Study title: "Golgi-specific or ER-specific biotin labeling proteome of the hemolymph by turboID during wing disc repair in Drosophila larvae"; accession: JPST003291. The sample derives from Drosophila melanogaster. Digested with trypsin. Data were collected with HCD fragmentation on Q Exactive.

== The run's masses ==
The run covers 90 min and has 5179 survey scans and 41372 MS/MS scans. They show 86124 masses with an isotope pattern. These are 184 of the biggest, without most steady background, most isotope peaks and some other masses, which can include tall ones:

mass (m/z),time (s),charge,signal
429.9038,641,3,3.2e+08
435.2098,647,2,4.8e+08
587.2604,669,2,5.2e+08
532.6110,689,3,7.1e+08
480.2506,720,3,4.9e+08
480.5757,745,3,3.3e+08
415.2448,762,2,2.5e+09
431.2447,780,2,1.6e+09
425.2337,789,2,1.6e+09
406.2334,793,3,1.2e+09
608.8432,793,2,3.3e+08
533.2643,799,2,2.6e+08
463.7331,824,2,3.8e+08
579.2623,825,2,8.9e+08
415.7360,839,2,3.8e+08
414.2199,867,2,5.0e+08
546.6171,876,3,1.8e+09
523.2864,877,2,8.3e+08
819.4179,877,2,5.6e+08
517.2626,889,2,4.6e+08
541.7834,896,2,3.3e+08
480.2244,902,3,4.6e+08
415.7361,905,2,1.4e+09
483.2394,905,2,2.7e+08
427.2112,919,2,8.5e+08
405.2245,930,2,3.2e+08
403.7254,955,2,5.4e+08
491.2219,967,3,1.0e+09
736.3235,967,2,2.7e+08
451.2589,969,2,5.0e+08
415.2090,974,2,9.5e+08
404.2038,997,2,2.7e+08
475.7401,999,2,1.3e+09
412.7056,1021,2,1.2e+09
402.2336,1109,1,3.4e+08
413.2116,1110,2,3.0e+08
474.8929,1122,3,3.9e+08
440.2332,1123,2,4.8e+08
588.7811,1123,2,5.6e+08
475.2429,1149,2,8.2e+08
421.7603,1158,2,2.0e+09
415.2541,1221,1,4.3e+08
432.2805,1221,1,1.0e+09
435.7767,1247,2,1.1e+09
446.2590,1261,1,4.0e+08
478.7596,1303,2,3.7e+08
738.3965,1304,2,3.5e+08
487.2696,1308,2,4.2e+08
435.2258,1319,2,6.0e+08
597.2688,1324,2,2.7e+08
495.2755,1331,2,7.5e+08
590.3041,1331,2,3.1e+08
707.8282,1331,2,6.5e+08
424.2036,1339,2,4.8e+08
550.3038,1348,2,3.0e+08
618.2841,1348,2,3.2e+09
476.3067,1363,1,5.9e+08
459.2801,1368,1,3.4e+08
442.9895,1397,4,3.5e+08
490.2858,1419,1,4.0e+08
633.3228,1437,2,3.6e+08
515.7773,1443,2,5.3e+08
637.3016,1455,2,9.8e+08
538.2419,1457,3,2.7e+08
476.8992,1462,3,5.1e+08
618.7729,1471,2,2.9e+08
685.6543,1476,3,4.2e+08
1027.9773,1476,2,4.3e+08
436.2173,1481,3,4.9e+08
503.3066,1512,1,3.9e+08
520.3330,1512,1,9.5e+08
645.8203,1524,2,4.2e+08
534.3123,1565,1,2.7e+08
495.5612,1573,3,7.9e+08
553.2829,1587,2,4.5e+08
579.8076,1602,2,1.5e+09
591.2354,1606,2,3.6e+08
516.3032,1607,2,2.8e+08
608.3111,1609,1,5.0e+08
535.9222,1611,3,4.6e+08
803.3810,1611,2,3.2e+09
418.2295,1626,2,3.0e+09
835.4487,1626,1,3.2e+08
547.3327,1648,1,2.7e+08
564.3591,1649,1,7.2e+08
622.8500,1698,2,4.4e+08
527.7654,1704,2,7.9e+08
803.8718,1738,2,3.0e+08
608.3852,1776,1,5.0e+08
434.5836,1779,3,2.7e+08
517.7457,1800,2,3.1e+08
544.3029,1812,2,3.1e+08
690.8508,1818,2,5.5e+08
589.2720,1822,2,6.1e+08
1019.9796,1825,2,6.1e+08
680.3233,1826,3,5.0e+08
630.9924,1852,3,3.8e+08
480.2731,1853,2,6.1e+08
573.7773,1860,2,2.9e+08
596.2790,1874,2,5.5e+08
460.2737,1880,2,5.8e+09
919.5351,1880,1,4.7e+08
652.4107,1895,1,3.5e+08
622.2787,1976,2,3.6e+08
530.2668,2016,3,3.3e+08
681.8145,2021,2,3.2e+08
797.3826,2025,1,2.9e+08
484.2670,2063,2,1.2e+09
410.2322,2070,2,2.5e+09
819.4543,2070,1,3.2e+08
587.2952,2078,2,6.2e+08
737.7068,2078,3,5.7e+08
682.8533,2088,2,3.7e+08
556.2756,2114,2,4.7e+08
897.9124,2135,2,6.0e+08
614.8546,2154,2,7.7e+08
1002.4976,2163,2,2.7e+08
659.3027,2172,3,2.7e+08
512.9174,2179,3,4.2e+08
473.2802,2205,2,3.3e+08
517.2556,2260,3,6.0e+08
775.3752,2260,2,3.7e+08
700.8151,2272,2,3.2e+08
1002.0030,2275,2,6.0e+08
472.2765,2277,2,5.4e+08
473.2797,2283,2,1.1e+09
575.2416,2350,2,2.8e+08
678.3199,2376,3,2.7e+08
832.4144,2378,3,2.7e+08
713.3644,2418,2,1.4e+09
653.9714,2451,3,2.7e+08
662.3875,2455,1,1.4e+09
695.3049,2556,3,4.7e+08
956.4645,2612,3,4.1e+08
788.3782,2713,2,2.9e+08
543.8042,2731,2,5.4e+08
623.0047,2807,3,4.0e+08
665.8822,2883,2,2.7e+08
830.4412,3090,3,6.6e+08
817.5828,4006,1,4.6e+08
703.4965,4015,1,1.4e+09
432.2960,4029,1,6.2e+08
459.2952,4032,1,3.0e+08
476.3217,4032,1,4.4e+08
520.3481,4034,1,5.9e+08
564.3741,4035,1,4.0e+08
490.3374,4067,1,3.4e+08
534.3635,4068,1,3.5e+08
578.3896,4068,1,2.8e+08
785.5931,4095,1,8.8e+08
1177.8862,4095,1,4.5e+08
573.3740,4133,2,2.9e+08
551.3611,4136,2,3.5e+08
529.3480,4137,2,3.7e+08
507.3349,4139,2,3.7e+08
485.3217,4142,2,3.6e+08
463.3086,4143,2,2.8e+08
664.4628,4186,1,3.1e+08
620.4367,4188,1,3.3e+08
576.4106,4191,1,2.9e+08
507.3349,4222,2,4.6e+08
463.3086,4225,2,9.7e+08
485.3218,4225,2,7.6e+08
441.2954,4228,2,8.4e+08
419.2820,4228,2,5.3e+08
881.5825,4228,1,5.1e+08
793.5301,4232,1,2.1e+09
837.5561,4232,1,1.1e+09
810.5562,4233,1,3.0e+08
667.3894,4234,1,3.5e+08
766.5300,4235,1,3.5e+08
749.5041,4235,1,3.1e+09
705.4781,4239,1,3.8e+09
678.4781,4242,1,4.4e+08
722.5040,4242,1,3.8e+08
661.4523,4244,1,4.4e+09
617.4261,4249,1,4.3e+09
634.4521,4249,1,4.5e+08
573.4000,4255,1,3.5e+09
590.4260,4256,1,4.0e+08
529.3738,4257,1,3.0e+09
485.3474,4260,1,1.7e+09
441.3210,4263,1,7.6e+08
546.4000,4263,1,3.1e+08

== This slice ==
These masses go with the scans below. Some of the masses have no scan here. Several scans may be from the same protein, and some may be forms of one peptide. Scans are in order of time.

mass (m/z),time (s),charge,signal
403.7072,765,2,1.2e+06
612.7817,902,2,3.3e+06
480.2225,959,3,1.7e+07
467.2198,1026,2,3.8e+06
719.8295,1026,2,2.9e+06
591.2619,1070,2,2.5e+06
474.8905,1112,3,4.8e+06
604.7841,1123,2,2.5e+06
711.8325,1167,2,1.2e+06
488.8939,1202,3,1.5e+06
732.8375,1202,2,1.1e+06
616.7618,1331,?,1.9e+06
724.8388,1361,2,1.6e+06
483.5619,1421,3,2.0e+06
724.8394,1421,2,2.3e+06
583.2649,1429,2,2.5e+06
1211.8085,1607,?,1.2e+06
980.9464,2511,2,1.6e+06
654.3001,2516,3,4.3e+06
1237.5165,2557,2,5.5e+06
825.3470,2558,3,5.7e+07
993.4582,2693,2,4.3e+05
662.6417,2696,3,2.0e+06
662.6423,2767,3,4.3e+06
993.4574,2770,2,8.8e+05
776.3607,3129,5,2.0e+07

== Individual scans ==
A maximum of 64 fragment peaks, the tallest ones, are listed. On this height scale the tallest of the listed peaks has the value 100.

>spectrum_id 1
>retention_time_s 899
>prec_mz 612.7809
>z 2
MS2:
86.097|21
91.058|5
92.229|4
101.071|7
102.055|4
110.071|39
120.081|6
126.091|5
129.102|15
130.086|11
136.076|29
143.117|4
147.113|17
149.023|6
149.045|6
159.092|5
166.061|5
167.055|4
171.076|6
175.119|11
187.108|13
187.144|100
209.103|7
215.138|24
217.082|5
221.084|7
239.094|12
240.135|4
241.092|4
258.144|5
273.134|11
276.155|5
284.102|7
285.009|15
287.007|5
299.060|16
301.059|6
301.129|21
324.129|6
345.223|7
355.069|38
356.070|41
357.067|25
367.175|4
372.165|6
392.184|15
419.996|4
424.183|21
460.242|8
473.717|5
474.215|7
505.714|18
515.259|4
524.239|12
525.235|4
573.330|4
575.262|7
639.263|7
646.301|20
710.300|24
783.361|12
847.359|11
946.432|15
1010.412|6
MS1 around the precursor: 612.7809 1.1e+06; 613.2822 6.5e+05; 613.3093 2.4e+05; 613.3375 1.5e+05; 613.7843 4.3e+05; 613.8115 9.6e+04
Rank 1: TIYHADTM[+15.9949]EK (confidence 0.99)
From: Larval serum protein 1 alpha chain (Lsp1alpha, P11995)
Ions assigned: a2 = 187.144; H immonium = 110.071; Y immonium = 136.076; b2 = 215.138; y6 = 710.300; L/I immonium = 86.097; YH internal = 301.129; y7++ = 424.183; y6-CH4SO = 646.301; y8++ = 505.714; y1 = 147.113; y1-H2O = 129.102; y7-CH4SO++ = 392.184; y4 = 524.239; y7-CH4SO = 783.361; y7 = 847.359; YH-CO internal = 273.134; y1-NH3 = 130.086; y4-CH4SO = 460.242; y5 = 639.263; y5-CH4SO = 575.262; HA internal = 209.103; y8 = 1010.412; HAD internal = 324.129; YHA internal = 372.165; y2 = 276.155; y2-H2O = 258.144; y8-CH4SO++ = 473.717; DT internal = 217.082; E immonium = 102.055; b4 = 515.259

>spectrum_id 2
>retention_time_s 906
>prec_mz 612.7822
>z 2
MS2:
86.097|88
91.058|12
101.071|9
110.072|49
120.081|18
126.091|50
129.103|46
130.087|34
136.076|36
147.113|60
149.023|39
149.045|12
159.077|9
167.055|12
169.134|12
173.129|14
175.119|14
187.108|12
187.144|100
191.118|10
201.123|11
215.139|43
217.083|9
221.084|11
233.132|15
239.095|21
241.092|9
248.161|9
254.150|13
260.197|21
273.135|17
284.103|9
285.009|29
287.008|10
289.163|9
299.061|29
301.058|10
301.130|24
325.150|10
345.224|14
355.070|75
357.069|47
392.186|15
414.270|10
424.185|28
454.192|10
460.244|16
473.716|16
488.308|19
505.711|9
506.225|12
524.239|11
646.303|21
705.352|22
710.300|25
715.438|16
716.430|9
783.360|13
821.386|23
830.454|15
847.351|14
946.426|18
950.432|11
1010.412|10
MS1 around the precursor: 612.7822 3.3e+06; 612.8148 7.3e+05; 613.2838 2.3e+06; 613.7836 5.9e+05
The same precursor as scan 1 and at about the same time. Shared peaks include scan 1's b2, y1, y4, y6, y7, y7++, y8 and y8++.
Rank 1: TIYHADTM[+15.9949]EK (confidence 0.99)
From: Larval serum protein 1 alpha chain (Lsp1alpha, P11995)
Ions assigned: a2 = 187.144; L/I immonium = 86.097; y1 = 147.113; H immonium = 110.072; y1-H2O = 129.103; b2 = 215.139; Y immonium = 136.076; y1-NH3 = 130.087; y7++ = 424.185; y6 = 710.300; y6-CH4SO = 646.303; y8-CH4SO = 946.426; y8-CH4SO++ = 473.716; y7-CH4SO++ = 392.186; y7 = 847.351; y7-CH4SO = 783.360; y4-H2O = 506.225; y4 = 524.239; y8 = 1010.412; y8++ = 505.711

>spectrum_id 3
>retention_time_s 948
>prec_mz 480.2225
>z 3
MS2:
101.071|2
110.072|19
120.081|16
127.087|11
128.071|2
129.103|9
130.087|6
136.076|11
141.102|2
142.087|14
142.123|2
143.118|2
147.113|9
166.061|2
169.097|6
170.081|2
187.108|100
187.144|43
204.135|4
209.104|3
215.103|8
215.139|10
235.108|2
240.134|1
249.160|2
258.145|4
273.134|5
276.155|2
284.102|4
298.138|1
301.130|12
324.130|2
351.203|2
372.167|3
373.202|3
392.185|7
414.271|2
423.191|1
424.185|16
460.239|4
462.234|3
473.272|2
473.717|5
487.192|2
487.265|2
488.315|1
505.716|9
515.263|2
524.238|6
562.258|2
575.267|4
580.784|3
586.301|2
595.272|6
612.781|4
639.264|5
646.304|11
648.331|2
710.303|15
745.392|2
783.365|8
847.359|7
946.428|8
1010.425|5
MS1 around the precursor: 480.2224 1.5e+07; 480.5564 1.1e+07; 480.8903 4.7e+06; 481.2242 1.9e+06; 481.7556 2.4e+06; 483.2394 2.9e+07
Compared with scan 2, the neutral mass is about 214.10 Da heavier. Shared peaks include scan 2's y1, y4, y6, y7, y7++, y8 and y8++.
Rank 1: DVTIYHADTM[+15.9949]EK (confidence 0.99)
From: Larval serum protein 1 alpha chain (Lsp1alpha, P11995)
Ions assigned: a2 = 187.108; TI-CO internal = 187.144; H immonium = 110.072; y7++ = 424.185; y6 = 710.303; YH internal = 301.130; y6-CH4SO = 646.304; Y immonium = 136.076; TI internal = 215.139; y1-H2O = 129.103; y8++ = 505.716; y1 = 147.113; b2 = 215.103; y7-CH4SO = 783.365; y8-CH4SO = 946.428; y7 = 847.359; y7-CH4SO++ = 392.185; y1-NH3 = 130.087; y4 = 524.238; y5 = 639.264; y8-CH4SO++ = 473.717; y8 = 1010.425; YH-CO internal = 273.134; y10++ = 612.781; y2-H2O = 258.145; y4-CH4SO = 460.239; y5-CH4SO = 575.267; y10-CH4SO++ = 580.784; HA internal = 209.104; YHA internal = 372.167; y2 = 276.155; y9++ = 562.258; YHAD internal = 487.192; TIYH internal = 515.263; HAD internal = 324.130; b3-H2O = 298.138; y3 = 423.191

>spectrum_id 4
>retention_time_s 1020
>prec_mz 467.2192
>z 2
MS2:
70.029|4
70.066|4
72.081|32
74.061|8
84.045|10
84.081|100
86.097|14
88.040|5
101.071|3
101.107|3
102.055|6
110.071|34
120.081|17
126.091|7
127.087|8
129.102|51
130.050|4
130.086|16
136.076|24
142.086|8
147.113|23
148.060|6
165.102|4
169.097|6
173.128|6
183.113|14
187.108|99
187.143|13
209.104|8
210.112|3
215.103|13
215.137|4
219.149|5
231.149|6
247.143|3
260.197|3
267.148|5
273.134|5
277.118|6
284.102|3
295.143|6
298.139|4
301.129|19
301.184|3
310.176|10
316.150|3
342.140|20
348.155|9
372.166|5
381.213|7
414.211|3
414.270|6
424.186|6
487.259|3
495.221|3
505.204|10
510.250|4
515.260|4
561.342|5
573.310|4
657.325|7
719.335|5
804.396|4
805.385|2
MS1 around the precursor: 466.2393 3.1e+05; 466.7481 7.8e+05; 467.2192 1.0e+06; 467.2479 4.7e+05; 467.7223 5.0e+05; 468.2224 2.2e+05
Rank 1: DVTIYHAD (confidence 0.40)
From: Larval serum protein 1 alpha chain (Lsp1alpha, P11995), if the peptide is right
Ions assigned: a2 = 187.108; H immonium = 110.071; V immonium = 72.081; Y immonium = 136.076; y3 = 342.140; L/I immonium = 86.097; b2 = 215.103; y4 = 505.204; T immonium = 74.061; YHA internal = 372.166; a1 = 88.040; y6 = 719.335; TIYH internal = 515.260; b3-H2O = 298.139; b3 = 316.150; IYH internal = 414.211

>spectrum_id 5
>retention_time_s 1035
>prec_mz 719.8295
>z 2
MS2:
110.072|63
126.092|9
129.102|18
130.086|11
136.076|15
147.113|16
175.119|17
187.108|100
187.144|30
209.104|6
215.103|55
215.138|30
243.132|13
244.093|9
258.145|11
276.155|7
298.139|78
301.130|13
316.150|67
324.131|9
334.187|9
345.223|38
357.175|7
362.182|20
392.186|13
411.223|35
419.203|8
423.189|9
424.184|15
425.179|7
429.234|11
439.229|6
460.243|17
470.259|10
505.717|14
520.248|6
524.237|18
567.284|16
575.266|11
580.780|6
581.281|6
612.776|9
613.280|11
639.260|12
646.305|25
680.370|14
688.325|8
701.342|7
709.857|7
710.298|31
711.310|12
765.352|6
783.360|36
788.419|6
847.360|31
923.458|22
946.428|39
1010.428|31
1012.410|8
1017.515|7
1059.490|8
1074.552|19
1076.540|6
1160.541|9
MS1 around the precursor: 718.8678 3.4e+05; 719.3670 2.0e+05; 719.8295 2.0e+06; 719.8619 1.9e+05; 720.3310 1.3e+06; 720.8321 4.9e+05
Same neutral mass as scan 3, at another charge. Shared peaks include that scan's y4, y5, y6, y7, y7++, y8, y8++ and y10++.
Rank 1: DVTIYHADTM[+15.9949]EK (confidence 0.99)
From: Larval serum protein 1 alpha chain (Lsp1alpha, P11995)
Ions assigned: a2 = 187.108; b3-H2O = 298.139; b3 = 316.150; H immonium = 110.072; b2 = 215.103; y8-CH4SO = 946.428; y7-CH4SO = 783.360; b4-H2O = 411.223; y8 = 1010.428; y6 = 710.298; y7 = 847.360; TI-CO internal = 187.144; TI internal = 215.138; y6-CH4SO = 646.305; y1-H2O = 129.102; y4 = 524.237; y4-CH4SO = 460.243; y1 = 147.113; y7++ = 424.184; Y immonium = 136.076; y8++ = 505.717; YH internal = 301.130; y7-CH4SO++ = 392.186; parent-NH3++ = 711.310; y5 = 639.260; y2-H2O = 258.145; y5-CH4SO = 575.266; y1-NH3 = 130.086; y10++ isotope = 613.280; b4 = 429.234; HAD internal = 324.131; y10++ = 612.776; y3 = 423.189; y2 = 276.155; HADT internal = 425.179; y10-CH4SO++ isotope = 581.281; y10-CH4SO++ = 580.780; HA internal = 209.104

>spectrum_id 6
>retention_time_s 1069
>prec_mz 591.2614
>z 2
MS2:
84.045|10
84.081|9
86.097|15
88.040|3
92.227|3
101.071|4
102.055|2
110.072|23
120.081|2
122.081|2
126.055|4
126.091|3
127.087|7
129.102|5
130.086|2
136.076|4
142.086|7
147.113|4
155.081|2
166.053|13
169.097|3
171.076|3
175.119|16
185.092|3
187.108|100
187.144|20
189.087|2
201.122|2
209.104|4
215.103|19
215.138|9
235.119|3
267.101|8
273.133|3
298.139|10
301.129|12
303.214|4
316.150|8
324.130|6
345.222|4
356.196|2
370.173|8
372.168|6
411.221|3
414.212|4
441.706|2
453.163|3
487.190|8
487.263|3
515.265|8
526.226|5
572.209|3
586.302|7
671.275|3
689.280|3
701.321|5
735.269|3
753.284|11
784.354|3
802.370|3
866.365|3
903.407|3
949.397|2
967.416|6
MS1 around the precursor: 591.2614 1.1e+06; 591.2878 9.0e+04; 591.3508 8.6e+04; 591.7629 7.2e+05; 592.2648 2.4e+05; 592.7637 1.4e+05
Relative to scan 5, this peptide measures about 257.14 Da lighter. Shared peaks include that scan's b2 and b3. Shifted by that mass: that scan's y3 to 166.053 (y1 here), y4 to 267.101 (y2 here), y6 to 453.163 (y4 here), y8 to 753.284 (y6 here).
Rank 1: DVTIYHADTM[+15.9949] (confidence 0.99)
From: Larval serum protein 1 alpha chain (Lsp1alpha, P11995)
Ions assigned: a2 = 187.108; H immonium = 110.072; TI-CO internal = 187.144; b2 = 215.103; L/I immonium = 86.097; y1 = 166.053; YH internal = 301.129; y6 = 753.284; b3-H2O = 298.139; TI internal = 215.138; YHAD internal = 487.190; b3 = 316.150; y2 = 267.101; y8 = 967.416; HAD internal = 324.130; YHA internal = 372.168; y5-CH4SO = 526.226; Y immonium = 136.076; HA internal = 209.104; IYH internal = 414.212; a1 = 88.040; y6-H2O = 735.269; y7 = 866.365; y7-CH4SO = 802.370; y4 = 453.163; b4-H2O = 411.221; YH-CO internal = 273.133; y5-H2O = 572.209; y1-CH4SO = 102.055; VT internal = 201.122; y8-H2O = 949.397

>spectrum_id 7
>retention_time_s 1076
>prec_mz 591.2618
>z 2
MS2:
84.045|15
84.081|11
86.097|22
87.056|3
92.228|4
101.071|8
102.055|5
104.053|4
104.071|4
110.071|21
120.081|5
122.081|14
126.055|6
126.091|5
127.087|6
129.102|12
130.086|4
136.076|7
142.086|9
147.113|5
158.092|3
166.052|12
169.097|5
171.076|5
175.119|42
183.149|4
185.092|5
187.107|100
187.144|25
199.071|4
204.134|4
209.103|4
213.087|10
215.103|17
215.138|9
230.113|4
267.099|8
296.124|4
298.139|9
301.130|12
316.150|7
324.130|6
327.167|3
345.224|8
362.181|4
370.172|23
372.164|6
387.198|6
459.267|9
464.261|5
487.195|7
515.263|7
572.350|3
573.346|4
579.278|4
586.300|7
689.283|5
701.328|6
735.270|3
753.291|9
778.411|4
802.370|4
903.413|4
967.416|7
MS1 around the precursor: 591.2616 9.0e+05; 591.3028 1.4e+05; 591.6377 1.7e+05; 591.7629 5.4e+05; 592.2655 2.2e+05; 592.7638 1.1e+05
Rank 1: DVTIYHADTM[+15.9949] (confidence 0.50)
From: Larval serum protein 1 alpha chain (Lsp1alpha, P11995), if the peptide is right
Ions assigned: a2 = 187.107; L/I immonium = 86.097; H immonium = 110.071; b2 = 215.103; y1 = 166.052; b3-H2O = 298.139; y6 = 753.291; y2 = 267.099; y8 = 967.416; b3 = 316.150; TIYH internal = 515.263; YHAD internal = 487.195; Y immonium = 136.076; HAD internal = 324.130; YHA internal = 372.164; y6-CH4SO = 689.283; y1-CH4SO = 102.055; y8-CH4SO = 903.413; M immonium = 104.053; y7-CH4SO = 802.370; y6-H2O = 735.270

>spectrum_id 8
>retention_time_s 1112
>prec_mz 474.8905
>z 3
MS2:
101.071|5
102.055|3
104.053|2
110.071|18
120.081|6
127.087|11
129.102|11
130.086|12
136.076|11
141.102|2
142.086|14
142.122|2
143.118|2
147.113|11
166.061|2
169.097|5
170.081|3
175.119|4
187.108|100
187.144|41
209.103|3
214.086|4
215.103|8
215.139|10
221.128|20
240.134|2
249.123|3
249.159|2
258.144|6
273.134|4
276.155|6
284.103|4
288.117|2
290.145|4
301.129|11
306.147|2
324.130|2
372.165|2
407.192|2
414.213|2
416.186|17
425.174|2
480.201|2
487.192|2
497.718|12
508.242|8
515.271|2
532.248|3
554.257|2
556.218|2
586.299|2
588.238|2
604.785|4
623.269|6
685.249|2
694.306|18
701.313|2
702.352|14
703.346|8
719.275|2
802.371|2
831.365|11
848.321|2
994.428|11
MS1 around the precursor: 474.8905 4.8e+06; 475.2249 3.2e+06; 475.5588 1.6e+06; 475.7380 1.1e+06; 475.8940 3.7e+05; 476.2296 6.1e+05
Compared with scan 5, this peptide measures about 15.99 Da lighter. The peaks in common include that scan's b2, y1 and y2. Moved by the same mass: that scan's y3 to 407.192, y4 to 508.242, y5 to 623.269, y6 to 694.306, y7 to 831.365.
Rank 1: DVTIYHADTMEK (confidence 0.99)
From: Larval serum protein 1 alpha chain (Lsp1alpha, P11995)
Ions assigned: a2 = 187.108; TI-CO internal = 187.144; y6 = 694.306; H immonium = 110.071; y7++ = 416.186; y1-NH3 = 130.086; y8++ = 497.718; y7 = 831.365; Y immonium = 136.076; y8 = 994.428; y1 = 147.113; y1-H2O = 129.102; YH internal = 301.129; TI internal = 215.139; b2 = 215.103; y4 = 508.242; y2-H2O = 258.144; y5 = 623.269; y2 = 276.155; y10++ = 604.785; YH-CO internal = 273.134; E immonium = 102.055; HA internal = 209.103; YHA internal = 372.165; YHAD internal = 487.192; HAD internal = 324.130; ADT internal = 288.117; M immonium = 104.053; y3 = 407.192; IYH internal = 414.213; HADT internal = 425.174; y9++ = 554.257

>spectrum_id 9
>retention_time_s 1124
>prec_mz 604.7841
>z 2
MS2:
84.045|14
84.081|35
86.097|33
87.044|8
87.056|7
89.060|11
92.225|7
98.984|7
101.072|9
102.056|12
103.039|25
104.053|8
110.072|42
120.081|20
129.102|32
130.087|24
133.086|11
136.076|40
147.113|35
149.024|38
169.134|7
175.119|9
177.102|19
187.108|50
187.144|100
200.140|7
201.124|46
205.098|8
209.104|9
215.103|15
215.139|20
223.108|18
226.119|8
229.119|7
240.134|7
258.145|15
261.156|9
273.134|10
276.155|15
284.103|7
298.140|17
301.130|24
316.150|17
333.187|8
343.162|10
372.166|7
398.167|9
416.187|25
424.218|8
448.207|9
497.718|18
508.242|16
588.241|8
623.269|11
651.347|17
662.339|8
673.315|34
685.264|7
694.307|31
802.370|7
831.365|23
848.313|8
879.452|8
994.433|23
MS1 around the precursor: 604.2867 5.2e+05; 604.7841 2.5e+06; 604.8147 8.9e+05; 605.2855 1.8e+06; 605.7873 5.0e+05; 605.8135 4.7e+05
Against scan 1, this peptide measures about 15.99 Da lighter. Recurring here: that scan's b2, y1 and y2. Shifted by that mass, divided by the ion's charge: that scan's y4 to 508.242, y5 to 623.269, y6 to 694.307, y7 to 831.365, y7++ to 416.187.
Rank 1: TIYHADTMEK (confidence 0.99)
From: Larval serum protein 1 alpha chain (Lsp1alpha, P11995)
Ions assigned: a2 = 187.144; H immonium = 110.072; Y immonium = 136.076; K-NH3 immonium = 84.081; y1 = 147.113; L/I immonium = 86.097; y1-H2O = 129.102; y6 = 694.307; y7++ = 416.187; y1-NH3 = 130.087; YH internal = 301.130; y7 = 831.365; y8 = 994.433; b2 = 215.139; y8++ = 497.718; y4 = 508.242; y2 = 276.155; y2-H2O = 258.145; E-H2O immonium = 84.045; E immonium = 102.056; y5 = 623.269; YH-CO internal = 273.134; HA internal = 209.104; M immonium = 104.053; b7 = 802.370; YHA internal = 372.166

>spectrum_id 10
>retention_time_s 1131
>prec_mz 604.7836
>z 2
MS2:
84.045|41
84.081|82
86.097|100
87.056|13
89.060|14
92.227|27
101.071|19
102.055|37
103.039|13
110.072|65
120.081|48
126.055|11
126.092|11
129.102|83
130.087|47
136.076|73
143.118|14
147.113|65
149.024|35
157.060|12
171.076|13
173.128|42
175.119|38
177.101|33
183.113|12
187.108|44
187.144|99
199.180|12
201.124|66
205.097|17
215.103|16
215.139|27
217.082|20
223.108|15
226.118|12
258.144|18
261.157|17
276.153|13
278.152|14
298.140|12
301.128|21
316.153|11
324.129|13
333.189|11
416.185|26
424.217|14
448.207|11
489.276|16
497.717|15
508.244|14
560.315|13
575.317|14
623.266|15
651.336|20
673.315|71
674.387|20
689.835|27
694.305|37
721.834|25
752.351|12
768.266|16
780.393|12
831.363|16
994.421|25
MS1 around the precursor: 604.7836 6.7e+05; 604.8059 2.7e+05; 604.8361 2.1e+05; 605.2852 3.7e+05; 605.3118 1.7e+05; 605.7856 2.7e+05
The same precursor as scan 9 and at about the same time. The peaks in common include scan 9's y2, y4, y5, y6, y7, y7++, y8 and y8++.
Rank 1: TIYHADTMEK (confidence 0.99)
From: Larval serum protein 1 alpha chain (Lsp1alpha, P11995)
Ions assigned: L/I immonium = 86.097; a2 = 187.144; y1-H2O = 129.102; K-NH3 immonium = 84.081; Y immonium = 136.076; y1 = 147.113; H immonium = 110.072; y1-NH3 = 130.087; E-H2O immonium = 84.045; y6 = 694.305; E immonium = 102.055; b2 = 215.139; y7++ = 416.185; y8 = 994.421; y2-H2O = 258.144; y7 = 831.363; y5 = 623.266; y8++ = 497.717; y4 = 508.244; y2 = 276.153; HAD internal = 324.129

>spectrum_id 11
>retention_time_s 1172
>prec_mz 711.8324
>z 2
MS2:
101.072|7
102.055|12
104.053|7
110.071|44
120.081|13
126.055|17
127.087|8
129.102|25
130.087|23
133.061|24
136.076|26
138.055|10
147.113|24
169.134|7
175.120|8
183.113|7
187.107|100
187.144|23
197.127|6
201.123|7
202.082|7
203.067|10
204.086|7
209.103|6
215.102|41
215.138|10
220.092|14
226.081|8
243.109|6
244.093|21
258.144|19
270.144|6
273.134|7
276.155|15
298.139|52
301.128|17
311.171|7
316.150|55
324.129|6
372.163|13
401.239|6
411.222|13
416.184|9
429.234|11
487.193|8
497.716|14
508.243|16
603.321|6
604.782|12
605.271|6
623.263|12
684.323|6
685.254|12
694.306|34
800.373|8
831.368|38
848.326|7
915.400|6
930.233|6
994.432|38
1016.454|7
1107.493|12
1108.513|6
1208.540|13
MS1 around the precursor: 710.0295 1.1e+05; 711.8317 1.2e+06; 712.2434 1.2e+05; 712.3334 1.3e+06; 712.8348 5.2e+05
The same neutral mass as scan 8, in a different charge state. Recurring here: that scan's y4, y5, y6, y7, y7++, y8, y8++ and y10++.
Rank 1: DVTIYHADTMEK (confidence 0.99)
From: Larval serum protein 1 alpha chain (Lsp1alpha, P11995)
Ions assigned: a2 = 187.107; b3 = 316.150; b3-H2O = 298.139; H immonium = 110.071; b2 = 215.102; y8 = 994.432; y7 = 831.368; y6 = 694.306; Y immonium = 136.076; y1-H2O = 129.102; y1 = 147.113; TI-CO internal = 187.144; y1-NH3 = 130.087; y2-H2O = 258.144; YH internal = 301.128; y4 = 508.243; y2 = 276.155; y8++ = 497.716; b4-H2O = 411.222; YHA internal = 372.163; y5 = 623.263; E immonium = 102.055; y10++ = 604.782; b4 = 429.234; TI internal = 215.138; y7++ = 416.184; YHAD internal = 487.193; VT internal = 201.123; YH-CO internal = 273.134; M immonium = 104.053; b9 = 1016.454; VT-H2O internal = 183.113; a4 = 401.239; HA internal = 209.103; HAD internal = 324.129; TI-H2O internal = 197.127

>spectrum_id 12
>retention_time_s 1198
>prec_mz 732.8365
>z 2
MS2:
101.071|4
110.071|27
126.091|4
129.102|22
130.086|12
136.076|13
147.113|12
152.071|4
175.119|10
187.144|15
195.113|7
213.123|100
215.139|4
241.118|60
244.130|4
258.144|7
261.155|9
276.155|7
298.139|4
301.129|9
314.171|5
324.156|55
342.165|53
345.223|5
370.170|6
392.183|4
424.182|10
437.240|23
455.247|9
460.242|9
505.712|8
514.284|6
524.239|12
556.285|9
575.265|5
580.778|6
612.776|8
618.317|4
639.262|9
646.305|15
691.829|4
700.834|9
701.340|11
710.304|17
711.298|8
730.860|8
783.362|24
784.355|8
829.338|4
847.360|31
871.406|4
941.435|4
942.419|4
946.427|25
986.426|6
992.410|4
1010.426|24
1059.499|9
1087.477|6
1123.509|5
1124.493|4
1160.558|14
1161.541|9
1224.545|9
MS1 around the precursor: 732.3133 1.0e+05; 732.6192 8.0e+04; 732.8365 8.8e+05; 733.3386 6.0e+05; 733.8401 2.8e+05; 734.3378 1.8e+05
Relative to scan 3, the neutral mass is about 26.01 Da heavier. Recurring here: scan 3's y4, y5, y6, y7, y7++, y8, y8++ and y10++. Shifted by that mass: that scan's b2 to 241.118.
Rank 1: [+26.0157]-DVTIYHADTM[+15.9949]EK (confidence 0.90)
From: Larval serum protein 1 alpha chain (Lsp1alpha, P11995)
Ions assigned: a2 = 213.123; b2 = 241.118; b3-H2O = 324.156; b3 = 342.165; y7 = 847.360; H immonium = 110.071; y8-CH4SO = 946.427; y8 = 1010.426; y7-CH4SO = 783.362; b4-H2O = 437.240; y1-H2O = 129.102; y6 = 710.304; y6-CH4SO = 646.305; TI-CO internal = 187.144; y10-CH4SO = 1160.558; Y immonium = 136.076; y1 = 147.113; y1-NH3 = 130.086; y4 = 524.239; parent-CH4SO++ isotope = 701.340; y7++ = 424.182; y4-CH4SO = 460.242; y10 = 1224.545; parent-CH4SO++ = 700.834; b4 = 455.247; YH internal = 301.129; y5 = 639.262; y10++ = 612.776; y8++ = 505.712; y2-H2O = 258.144; y2 = 276.155; y10-CH4SO++ = 580.778; a3 = 314.171; y5-CH4SO = 575.265; y9 = 1123.509; b8 = 941.435; y8-H2O = 992.410; y7-CH4SO++ = 392.183; y7-H2O = 829.338; b5 = 618.317; TI internal = 215.139

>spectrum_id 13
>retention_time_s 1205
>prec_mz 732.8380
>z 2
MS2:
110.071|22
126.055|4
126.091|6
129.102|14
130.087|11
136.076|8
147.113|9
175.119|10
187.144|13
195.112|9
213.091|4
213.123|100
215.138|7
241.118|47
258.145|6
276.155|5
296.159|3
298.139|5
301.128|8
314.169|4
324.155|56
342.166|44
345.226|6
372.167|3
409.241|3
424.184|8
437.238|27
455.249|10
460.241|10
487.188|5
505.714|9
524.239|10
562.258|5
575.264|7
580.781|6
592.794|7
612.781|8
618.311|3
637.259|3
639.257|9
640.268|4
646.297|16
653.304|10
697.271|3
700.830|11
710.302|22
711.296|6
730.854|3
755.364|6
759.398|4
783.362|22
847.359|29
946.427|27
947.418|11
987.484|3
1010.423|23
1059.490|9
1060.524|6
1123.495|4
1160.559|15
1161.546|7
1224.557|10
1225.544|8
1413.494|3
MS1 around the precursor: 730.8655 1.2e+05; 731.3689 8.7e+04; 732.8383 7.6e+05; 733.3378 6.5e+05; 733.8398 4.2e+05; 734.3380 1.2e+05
Same precursor as scan 12 and at about the same time. Recurring here: that scan's y4, y6, y7, y7++, y8, y8++, y10 and y10++.
Rank 1: [+26.0157]-DVTIYHADTM[+15.9949]EK (confidence 0.85)
From: Larval serum protein 1 alpha chain (Lsp1alpha, P11995)
Ions assigned: a2 = 213.123; b3-H2O = 324.155; b2 = 241.118; b3 = 342.166; y7 = 847.359; y8-CH4SO = 946.427; b4-H2O = 437.238; y8 = 1010.423; H immonium = 110.071; y7-CH4SO = 783.362; y6 = 710.302; y10-CH4SO = 1160.559; y1-H2O = 129.102; TI-CO internal = 187.144; y1-NH3 = 130.087; y10 = 1224.557; y4 = 524.239; b4 = 455.249; y11-H2O++ = 653.304; y4-CH4SO = 460.241; y1 = 147.113; y8++ = 505.714; Y immonium = 136.076; y7++ = 424.184; YH internal = 301.128; y10++ = 612.781; y5-CH4SO = 575.264; TI internal = 215.138; y2-H2O = 258.145; b6 = 755.364; y10-CH4SO++ = 580.781; y2 = 276.155; y9++ = 562.258; a3 = 314.169; b5 = 618.311; YHA internal = 372.167

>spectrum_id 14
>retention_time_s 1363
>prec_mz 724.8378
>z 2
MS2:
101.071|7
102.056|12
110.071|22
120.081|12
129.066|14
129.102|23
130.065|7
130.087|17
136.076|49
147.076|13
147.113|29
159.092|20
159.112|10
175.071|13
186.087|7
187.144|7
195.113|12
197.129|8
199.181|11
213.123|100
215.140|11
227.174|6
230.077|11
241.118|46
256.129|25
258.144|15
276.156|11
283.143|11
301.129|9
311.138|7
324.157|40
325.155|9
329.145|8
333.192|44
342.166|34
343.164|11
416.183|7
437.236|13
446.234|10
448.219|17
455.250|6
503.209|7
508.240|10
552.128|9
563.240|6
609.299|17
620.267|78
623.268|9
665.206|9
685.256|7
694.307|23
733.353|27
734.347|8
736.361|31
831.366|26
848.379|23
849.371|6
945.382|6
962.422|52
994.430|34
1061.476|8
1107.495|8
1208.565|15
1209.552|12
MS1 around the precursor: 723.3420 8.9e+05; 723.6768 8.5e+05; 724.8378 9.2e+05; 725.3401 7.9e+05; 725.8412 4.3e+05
Against scan 12, this peptide measures about 16.00 Da lighter. The peaks in common include scan 12's b2, b3, b4, y1 and y2. Shifted by that mass, divided by the ion's charge: that scan's y4 to 508.240, y5 to 623.268, y6 to 694.307, y7 to 831.366, y7++ to 416.183.
Rank 1: [+26.0157]-DVTIYHADTMEK (confidence 0.85)
From: Larval serum protein 1 alpha chain (Lsp1alpha, P11995)
Ions assigned: a2 = 213.123; Y immonium = 136.076; b2 = 241.118; b3-H2O = 324.157; b3 = 342.166; y8 = 994.430; y1 = 147.113; y7 = 831.366; y1-H2O = 129.102; y6 = 694.307; H immonium = 110.071; y1-NH3 = 130.087; y2-H2O = 258.144; y10 = 1208.565; b4-H2O = 437.236; E immonium = 102.056; y2 = 276.156; TI internal = 215.140; y4 = 508.240; YH internal = 301.129; y5 = 623.268; TI-H2O internal = 197.129; TI-CO internal = 187.144; y7++ = 416.183; b4 = 455.250

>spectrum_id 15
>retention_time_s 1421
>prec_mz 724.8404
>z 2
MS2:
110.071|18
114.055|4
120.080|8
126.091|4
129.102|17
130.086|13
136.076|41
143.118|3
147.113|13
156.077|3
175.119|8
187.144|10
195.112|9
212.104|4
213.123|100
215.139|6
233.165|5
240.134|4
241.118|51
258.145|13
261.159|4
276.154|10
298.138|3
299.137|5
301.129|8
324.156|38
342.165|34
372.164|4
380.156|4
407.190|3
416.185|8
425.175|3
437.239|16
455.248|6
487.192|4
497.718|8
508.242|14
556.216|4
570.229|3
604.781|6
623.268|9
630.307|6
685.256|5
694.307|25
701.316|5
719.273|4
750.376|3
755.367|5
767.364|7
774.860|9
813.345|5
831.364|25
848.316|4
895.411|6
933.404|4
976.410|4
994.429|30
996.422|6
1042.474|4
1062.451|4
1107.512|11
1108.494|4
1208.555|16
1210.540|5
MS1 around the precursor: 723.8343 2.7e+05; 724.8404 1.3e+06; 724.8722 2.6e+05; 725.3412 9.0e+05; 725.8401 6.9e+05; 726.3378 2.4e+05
Same precursor as scan 14. The peaks in common include scan 14's y2, y4, y5, y6, y7, y7++, y8 and y10.
Rank 1: [+26.0157]-DVTIYHADTMEK (confidence 0.85)
From: Larval serum protein 1 alpha chain (Lsp1alpha, P11995)
Ions assigned: a2 = 213.123; b2 = 241.118; Y immonium = 136.076; b3-H2O = 324.156; b3 = 342.165; y8 = 994.429; y7 = 831.364; y6 = 694.307; H immonium = 110.071; y1-H2O = 129.102; y10 = 1208.555; b4-H2O = 437.239; y4 = 508.242; y1 = 147.113; y1-NH3 = 130.086; y2-H2O = 258.145; y9 = 1107.512; y2 = 276.154; TI-CO internal = 187.144; y5 = 623.268; y8++ = 497.718; YH internal = 301.129; y7++ = 416.185; y10++ = 604.781; TI internal = 215.139; b4 = 455.248; b6 = 755.367; y7-H2O = 813.345; YHAD internal = 487.192; y8-H2O = 976.410; a1 = 114.055; YHA internal = 372.164; b9 = 1042.474; y3 = 407.190; HADT internal = 425.175

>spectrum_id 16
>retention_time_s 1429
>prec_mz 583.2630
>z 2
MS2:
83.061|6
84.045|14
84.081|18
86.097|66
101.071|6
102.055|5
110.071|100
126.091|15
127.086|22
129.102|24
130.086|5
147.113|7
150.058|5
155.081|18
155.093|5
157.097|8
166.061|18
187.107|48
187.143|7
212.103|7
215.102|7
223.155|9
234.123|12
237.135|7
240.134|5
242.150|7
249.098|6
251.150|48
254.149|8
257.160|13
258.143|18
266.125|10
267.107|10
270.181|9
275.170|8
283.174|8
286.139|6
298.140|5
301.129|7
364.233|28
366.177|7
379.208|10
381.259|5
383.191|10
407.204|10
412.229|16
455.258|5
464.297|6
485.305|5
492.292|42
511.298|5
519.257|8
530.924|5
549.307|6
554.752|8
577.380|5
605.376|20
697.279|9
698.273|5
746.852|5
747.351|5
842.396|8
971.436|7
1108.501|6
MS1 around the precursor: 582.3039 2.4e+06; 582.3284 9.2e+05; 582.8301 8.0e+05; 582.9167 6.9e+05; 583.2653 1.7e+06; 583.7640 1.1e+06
Rank 1: unknown

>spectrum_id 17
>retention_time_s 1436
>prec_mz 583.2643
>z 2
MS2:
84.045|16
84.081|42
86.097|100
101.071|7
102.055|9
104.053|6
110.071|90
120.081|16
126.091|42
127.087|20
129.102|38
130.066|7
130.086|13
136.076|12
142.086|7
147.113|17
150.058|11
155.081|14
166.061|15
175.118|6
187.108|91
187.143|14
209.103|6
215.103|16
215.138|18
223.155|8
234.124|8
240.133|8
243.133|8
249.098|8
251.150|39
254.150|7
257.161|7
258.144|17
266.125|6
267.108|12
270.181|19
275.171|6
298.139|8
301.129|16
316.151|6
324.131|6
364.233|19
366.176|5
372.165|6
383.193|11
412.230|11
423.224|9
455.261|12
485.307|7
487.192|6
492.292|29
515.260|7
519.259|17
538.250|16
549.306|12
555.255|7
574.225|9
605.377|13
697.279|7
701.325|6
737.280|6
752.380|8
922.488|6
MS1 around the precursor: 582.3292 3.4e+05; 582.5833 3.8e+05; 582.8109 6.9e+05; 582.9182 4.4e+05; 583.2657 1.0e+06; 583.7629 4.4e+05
Relative to scan 6, the neutral mass is about 15.99 Da lighter. Shared peaks include scan 6's b2 and b3. Moved by the same mass: that scan's y1 to 150.058.
Rank 1: DVTIYHADTM (confidence 0.55)
From: Larval serum protein 1 alpha chain (Lsp1alpha, P11995), if the peptide is right
Ions assigned: L/I immonium = 86.097; a2 = 187.108; H immonium = 110.071; b2 = 215.103; Y immonium = 136.076; y1 = 150.058; y5 = 574.225; b3-H2O = 298.139; TIYH internal = 515.260; YHA internal = 372.165; HAD internal = 324.131; M immonium = 104.053; b3 = 316.151; YHAD internal = 487.192

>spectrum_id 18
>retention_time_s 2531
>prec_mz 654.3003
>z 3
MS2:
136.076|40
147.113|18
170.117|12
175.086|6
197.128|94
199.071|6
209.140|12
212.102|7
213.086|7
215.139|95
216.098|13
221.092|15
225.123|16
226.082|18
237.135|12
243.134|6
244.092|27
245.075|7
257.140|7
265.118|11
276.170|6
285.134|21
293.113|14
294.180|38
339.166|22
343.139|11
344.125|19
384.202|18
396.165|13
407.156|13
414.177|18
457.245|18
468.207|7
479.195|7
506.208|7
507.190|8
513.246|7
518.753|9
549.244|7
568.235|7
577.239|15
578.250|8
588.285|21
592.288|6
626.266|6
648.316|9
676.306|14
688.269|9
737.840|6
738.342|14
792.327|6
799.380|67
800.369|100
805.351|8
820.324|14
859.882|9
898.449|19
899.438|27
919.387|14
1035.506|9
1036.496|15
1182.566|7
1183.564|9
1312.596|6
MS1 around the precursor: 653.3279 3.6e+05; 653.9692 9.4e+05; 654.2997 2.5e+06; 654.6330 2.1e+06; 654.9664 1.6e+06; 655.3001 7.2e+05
Rank 1: EINEYEFHVPN[+0.9840]MYFK (confidence 0.95)
From: Larval serum protein 1 alpha chain (Lsp1alpha, P11995)
Ions assigned: y6 = 800.369; a2 = 215.139; VP internal = 197.128; Y immonium = 136.076; y2 = 294.180; y7 = 899.438; NE internal = 244.092; b3-H2O = 339.166; y4 = 588.285; FH internal = 285.134; y3 = 457.245; y1 = 147.113; FHV internal = 384.202; NE-H2O internal = 226.082; EFH internal = 414.177; b2-H2O = 225.123; y8 = 1036.496; YEFH internal = 577.239; y11++ = 738.342; EY internal = 293.113; NEY internal = 407.156; EFH-H2O internal = 396.165; NE-CO internal = 216.098; HV internal = 237.135; HV-CO internal = 209.140; EY-CO internal = 265.118; y8++ = 518.753; y13++ = 859.882; y9 = 1183.564; PN[+0.9840]MY internal = 507.190; PN[+0.9840] internal = 213.086; EFHV internal = 513.246; b4-H2O = 468.207; FH-CO internal = 257.140; y9++ = 592.288; b2 = 243.134; y2-H2O = 276.170; y10 = 1312.596

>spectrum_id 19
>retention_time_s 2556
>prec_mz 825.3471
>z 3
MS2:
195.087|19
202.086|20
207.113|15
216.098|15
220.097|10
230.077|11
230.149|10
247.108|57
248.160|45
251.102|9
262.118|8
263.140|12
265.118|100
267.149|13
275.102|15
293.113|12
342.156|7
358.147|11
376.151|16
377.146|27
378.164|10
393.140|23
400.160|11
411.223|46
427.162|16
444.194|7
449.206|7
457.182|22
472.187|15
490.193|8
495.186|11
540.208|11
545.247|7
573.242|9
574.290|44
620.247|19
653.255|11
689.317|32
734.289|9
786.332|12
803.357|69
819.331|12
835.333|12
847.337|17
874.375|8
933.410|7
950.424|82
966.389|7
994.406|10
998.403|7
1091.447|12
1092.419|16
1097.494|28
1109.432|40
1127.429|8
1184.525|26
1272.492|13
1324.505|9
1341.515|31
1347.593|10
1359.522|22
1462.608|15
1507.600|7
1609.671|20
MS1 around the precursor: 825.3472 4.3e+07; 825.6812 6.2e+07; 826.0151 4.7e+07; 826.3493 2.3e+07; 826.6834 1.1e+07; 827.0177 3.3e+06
Rank 1: EYTNYGHFDYSFFNDYYTK (confidence 0.99)
From: Larval serum protein 1 alpha chain (Lsp1alpha, P11995)
Ions assigned: a2 = 265.118; y7 = 950.424; y6 = 803.357; y3 = 411.223; y2 = 248.160; y4 = 574.290; b9-H2O = 1109.432; y5 = 689.317; y8 = 1097.494; FND internal = 377.146; y9 = 1184.525; NDY internal = 393.140; b11-H2O = 1359.522; GHFD internal = 457.182; y12 = 1609.671; GH internal = 195.087; b7-H2O = 847.337; b3-H2O = 376.151; TN internal = 216.098; y11 = 1462.608; b2-H2O = 275.102; b10-H2O = 1272.492; y17++ = 1091.447; y6-NH3 = 786.332; b2 = 293.113; parent-H2O+++ = 819.331; ND internal = 230.077; FNDY internal = 540.208; HFD internal = 400.160; b5-H2O = 653.255; b8-H2O = 994.406; y2-H2O = 230.149; y10 = 1347.593; YS internal = 251.102; b4-H2O = 490.193; FN internal = 262.118; b9 = 1127.429; y7-NH3 = 933.410; GHF internal = 342.156

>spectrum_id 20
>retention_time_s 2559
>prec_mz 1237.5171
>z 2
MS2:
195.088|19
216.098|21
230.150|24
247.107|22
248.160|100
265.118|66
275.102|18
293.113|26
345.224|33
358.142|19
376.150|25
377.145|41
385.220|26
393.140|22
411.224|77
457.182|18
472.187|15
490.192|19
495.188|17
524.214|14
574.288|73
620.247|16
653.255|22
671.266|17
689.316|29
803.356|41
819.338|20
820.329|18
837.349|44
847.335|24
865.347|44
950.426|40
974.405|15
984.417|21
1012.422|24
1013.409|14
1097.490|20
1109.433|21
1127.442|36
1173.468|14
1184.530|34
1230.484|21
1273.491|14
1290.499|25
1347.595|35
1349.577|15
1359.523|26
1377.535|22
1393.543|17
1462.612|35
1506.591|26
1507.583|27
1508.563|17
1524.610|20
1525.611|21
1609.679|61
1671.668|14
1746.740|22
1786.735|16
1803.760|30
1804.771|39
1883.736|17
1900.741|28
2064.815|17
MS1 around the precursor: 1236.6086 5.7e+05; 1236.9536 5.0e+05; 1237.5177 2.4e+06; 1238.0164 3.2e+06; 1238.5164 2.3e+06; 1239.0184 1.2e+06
Same neutral mass as scan 19, in a different charge state and at about the same time. The peaks in common include that scan's y5, y6, y7, y8, y9, y10, y11 and y12.
Rank 1: EYTNYGHFDYSFFNDYYTK (confidence 0.99)
From: Larval serum protein 1 alpha chain (Lsp1alpha, P11995)
Ions assigned: y2 = 248.160; y3 = 411.224; y4 = 574.288; a2 = 265.118; y12 = 1609.679; b7 = 865.347; a7 = 837.349; FND internal = 377.145; y6 = 803.356; y7 = 950.426; y14 isotope = 1804.771; b9 = 1127.442; y11 = 1462.612; y10 = 1347.595; y9 = 1184.530; y14 = 1803.760; y5 = 689.316; b15 = 1900.741; b12-NH3 = 1507.583; b2 = 293.113; b12-H2O = 1506.591; b11-H2O = 1359.523; b10 = 1290.499; b3-H2O = 376.150; b8 = 1012.422; y2-H2O = 230.150; b7-H2O = 847.335; b11 = 1377.535; NDY internal = 393.140; b5-H2O = 653.255; y13 = 1746.740; a8 = 984.417; b12 isotope = 1525.611; TN internal = 216.098; b9-H2O = 1109.433; b12 = 1524.610; y8 = 1097.490; GH internal = 195.088; b4-H2O = 490.192; GHFD internal = 457.182; b2-H2O = 275.102; b5 = 671.266; b15-NH3 = 1883.736; y14-NH3 = 1786.735; b13 = 1671.668; b10-NH3 = 1273.491; FFND internal = 524.214

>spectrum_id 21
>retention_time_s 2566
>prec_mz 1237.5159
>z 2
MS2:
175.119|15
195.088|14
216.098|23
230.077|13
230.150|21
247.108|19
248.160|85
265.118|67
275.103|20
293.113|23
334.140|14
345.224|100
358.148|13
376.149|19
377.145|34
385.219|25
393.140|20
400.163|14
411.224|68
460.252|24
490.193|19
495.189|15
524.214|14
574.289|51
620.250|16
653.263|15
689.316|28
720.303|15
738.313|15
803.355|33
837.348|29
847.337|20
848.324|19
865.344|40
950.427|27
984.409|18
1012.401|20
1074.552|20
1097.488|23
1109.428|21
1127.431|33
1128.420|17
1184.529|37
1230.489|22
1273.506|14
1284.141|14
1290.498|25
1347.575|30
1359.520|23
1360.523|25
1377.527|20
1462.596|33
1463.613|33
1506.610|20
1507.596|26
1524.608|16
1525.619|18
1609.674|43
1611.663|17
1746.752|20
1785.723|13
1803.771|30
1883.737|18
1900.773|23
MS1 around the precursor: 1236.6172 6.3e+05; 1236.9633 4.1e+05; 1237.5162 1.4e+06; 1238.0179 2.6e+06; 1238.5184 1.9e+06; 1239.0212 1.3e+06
Same neutral mass as scan 19, at another charge and at about the same time. The peaks in common include scan 19's y5, y6, y7, y8, y9, y10, y11 and y12.
Rank 1: EYTNYGHFDYSFFNDYYTK (confidence 0.99)
From: Larval serum protein 1 alpha chain (Lsp1alpha, P11995)
Ions assigned: y2 = 248.160; y3 = 411.224; a2 = 265.118; y4 = 574.289; y12 = 1609.674; b7 = 865.344; y9 = 1184.529; FND internal = 377.145; b9 = 1127.431; y11 = 1462.596; y6 = 803.355; y10 = 1347.575; y14 = 1803.771; a7 = 837.348; y5 = 689.316; y7 = 950.427; b12-NH3 = 1507.596; b10 = 1290.498; b11-NH3 = 1360.523; y8 = 1097.488; b2 = 293.113; b15 = 1900.773; b11-H2O = 1359.520; TN internal = 216.098; b9-H2O = 1109.428; y2-H2O = 230.150; b8 = 1012.401; b12-H2O = 1506.610; NDY internal = 393.140; y13 = 1746.752; b7-H2O = 847.337; b11 = 1377.527; b2-H2O = 275.103; b7-NH3 = 848.324; b4-H2O = 490.193; b3-H2O = 376.149; b15-NH3 = 1883.737; b12 isotope = 1525.619; b12 = 1524.608; b5-H2O = 653.263; GH internal = 195.088; HFD internal = 400.163; FFND internal = 524.214; b14 = 1785.723; ND internal = 230.077; YGH internal = 358.148

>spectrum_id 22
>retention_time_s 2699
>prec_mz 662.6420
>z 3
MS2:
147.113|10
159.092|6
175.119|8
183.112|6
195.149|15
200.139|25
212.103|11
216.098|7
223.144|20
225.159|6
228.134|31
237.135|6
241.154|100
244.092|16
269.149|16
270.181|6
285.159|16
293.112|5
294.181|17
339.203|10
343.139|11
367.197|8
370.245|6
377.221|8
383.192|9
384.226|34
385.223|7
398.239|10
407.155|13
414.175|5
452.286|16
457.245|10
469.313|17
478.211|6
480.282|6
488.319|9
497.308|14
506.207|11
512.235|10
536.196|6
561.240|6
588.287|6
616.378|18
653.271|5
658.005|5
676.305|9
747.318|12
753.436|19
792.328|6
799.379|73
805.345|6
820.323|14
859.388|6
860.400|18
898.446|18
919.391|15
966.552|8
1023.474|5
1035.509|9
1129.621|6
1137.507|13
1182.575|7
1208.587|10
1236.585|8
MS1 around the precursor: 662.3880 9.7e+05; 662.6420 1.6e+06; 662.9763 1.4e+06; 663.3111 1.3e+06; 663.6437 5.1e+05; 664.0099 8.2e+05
Compared with scan 18, this peptide measures about 25.03 Da heavier. The peaks in common include that scan's y1, y2, y3 and y4.
Rank 1: [+26.0157]-EINEYEFHVPNMYFK (confidence 0.90)
From: Larval serum protein 1 alpha chain (Lsp1alpha, P11995)
Ions assigned: a2 = 241.154; y6 = 799.379; y7 = 898.446; y2 = 294.181; b2 = 269.149; NEY internal = 407.155; PNMY internal = 506.207; y1 = 147.113; y3 = 457.245; b4 = 512.235; y8 = 1035.509; b3 = 383.192; y9 = 1182.575; y13++ = 859.388; y4 = 588.287; NEYE internal = 536.196; EFH internal = 414.175; PNMYF internal = 653.271

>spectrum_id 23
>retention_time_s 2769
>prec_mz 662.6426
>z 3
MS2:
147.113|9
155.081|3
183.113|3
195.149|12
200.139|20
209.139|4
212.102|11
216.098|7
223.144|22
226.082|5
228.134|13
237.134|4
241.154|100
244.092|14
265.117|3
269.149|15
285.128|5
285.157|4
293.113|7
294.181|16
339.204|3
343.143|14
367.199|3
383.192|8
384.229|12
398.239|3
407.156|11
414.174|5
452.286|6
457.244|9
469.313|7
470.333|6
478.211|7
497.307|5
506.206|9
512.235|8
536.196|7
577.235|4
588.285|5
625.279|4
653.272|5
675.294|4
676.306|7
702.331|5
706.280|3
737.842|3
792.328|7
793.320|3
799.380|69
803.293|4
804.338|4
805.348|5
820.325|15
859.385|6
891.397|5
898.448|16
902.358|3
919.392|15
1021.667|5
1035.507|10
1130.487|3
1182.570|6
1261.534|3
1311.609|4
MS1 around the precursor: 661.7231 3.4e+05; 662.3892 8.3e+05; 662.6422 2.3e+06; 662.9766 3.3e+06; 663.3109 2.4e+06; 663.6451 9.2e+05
The same precursor as scan 22. Recurring here: scan 22's y2, y3, y4, y6, y7, y8, y9 and y13++.
Rank 1: [+26.0157]-EINEYEFHVPNMYFK (confidence 0.90)
From: Larval serum protein 1 alpha chain (Lsp1alpha, P11995)
Ions assigned: a2 = 241.154; y6 = 799.380; IN-CO internal = 200.139; y7 = 898.448; y2 = 294.181; b2 = 269.149; NE internal = 244.092; PNM internal = 343.143; IN internal = 228.134; NEY internal = 407.156; PN internal = 212.102; y8 = 1035.507; y1 = 147.113; y3 = 457.244; PNMY internal = 506.206; b4 = 512.235; b3 = 383.192; NE-CO internal = 216.098; NEYE internal = 536.196; EY internal = 293.113; y9 = 1182.570; y13++ = 859.385; NE-H2O internal = 226.082; PNMYF internal = 653.272; EFH internal = 414.174; y4 = 588.285; y5 = 702.331; HV-CO internal = 209.139; HV internal = 237.134; b6 = 804.338; b5 = 675.294; y10 = 1311.609; y11++ = 737.842; EY-CO internal = 265.117

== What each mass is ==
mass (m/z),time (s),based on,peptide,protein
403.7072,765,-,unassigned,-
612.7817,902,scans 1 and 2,TIYHADTM[+15.9949]EK,Lsp1alpha
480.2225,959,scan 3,DVTIYHADTM[+15.9949]EK,Lsp1alpha
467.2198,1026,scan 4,DVTIYHAD (only a guess),"Lsp1alpha, if the peptide is right"
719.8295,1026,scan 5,DVTIYHADTM[+15.9949]EK,Lsp1alpha
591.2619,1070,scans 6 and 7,DVTIYHADTM[+15.9949],Lsp1alpha
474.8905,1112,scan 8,DVTIYHADTMEK,Lsp1alpha
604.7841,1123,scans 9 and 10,TIYHADTMEK,Lsp1alpha
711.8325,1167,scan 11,DVTIYHADTMEK,Lsp1alpha
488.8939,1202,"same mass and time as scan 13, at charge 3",[+26.0157]-DVTIYHADTM[+15.9949]EK,Lsp1alpha
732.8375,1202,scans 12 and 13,[+26.0157]-DVTIYHADTM[+15.9949]EK,Lsp1alpha
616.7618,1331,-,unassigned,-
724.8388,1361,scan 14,[+26.0157]-DVTIYHADTMEK,Lsp1alpha
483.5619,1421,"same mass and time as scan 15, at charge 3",[+26.0157]-DVTIYHADTMEK,Lsp1alpha
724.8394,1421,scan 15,[+26.0157]-DVTIYHADTMEK,Lsp1alpha
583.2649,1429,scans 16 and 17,DVTIYHADTM (uncertain),"Lsp1alpha, if the peptide is right"
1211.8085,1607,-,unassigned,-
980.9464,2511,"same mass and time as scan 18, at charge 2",EINEYEFHVPN[+0.9840]MYFK,Lsp1alpha
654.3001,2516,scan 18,EINEYEFHVPN[+0.9840]MYFK,Lsp1alpha
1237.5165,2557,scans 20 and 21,EYTNYGHFDYSFFNDYYTK,Lsp1alpha
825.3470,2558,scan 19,EYTNYGHFDYSFFNDYYTK,Lsp1alpha
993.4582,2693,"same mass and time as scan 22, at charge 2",[+26.0157]-EINEYEFHVPNMYFK,Lsp1alpha
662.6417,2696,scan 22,[+26.0157]-EINEYEFHVPNMYFK,Lsp1alpha
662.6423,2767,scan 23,[+26.0157]-EINEYEFHVPNMYFK,Lsp1alpha
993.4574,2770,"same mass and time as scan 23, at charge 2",[+26.0157]-EINEYEFHVPNMYFK,Lsp1alpha
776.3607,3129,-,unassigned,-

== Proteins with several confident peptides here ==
- Scans 1, 2, 3, 5, 6, 8, 9, 10, 11, 12, 13, 14, 15, 18, 19, 20, 21, 22 and 23: 5 peptides of Larval serum protein 1 alpha chain (Lsp1alpha, P11995). These scans cover residues 762-788 and 794-812 of its 816 residues. Scans 4, 7 and 17 may belong here too.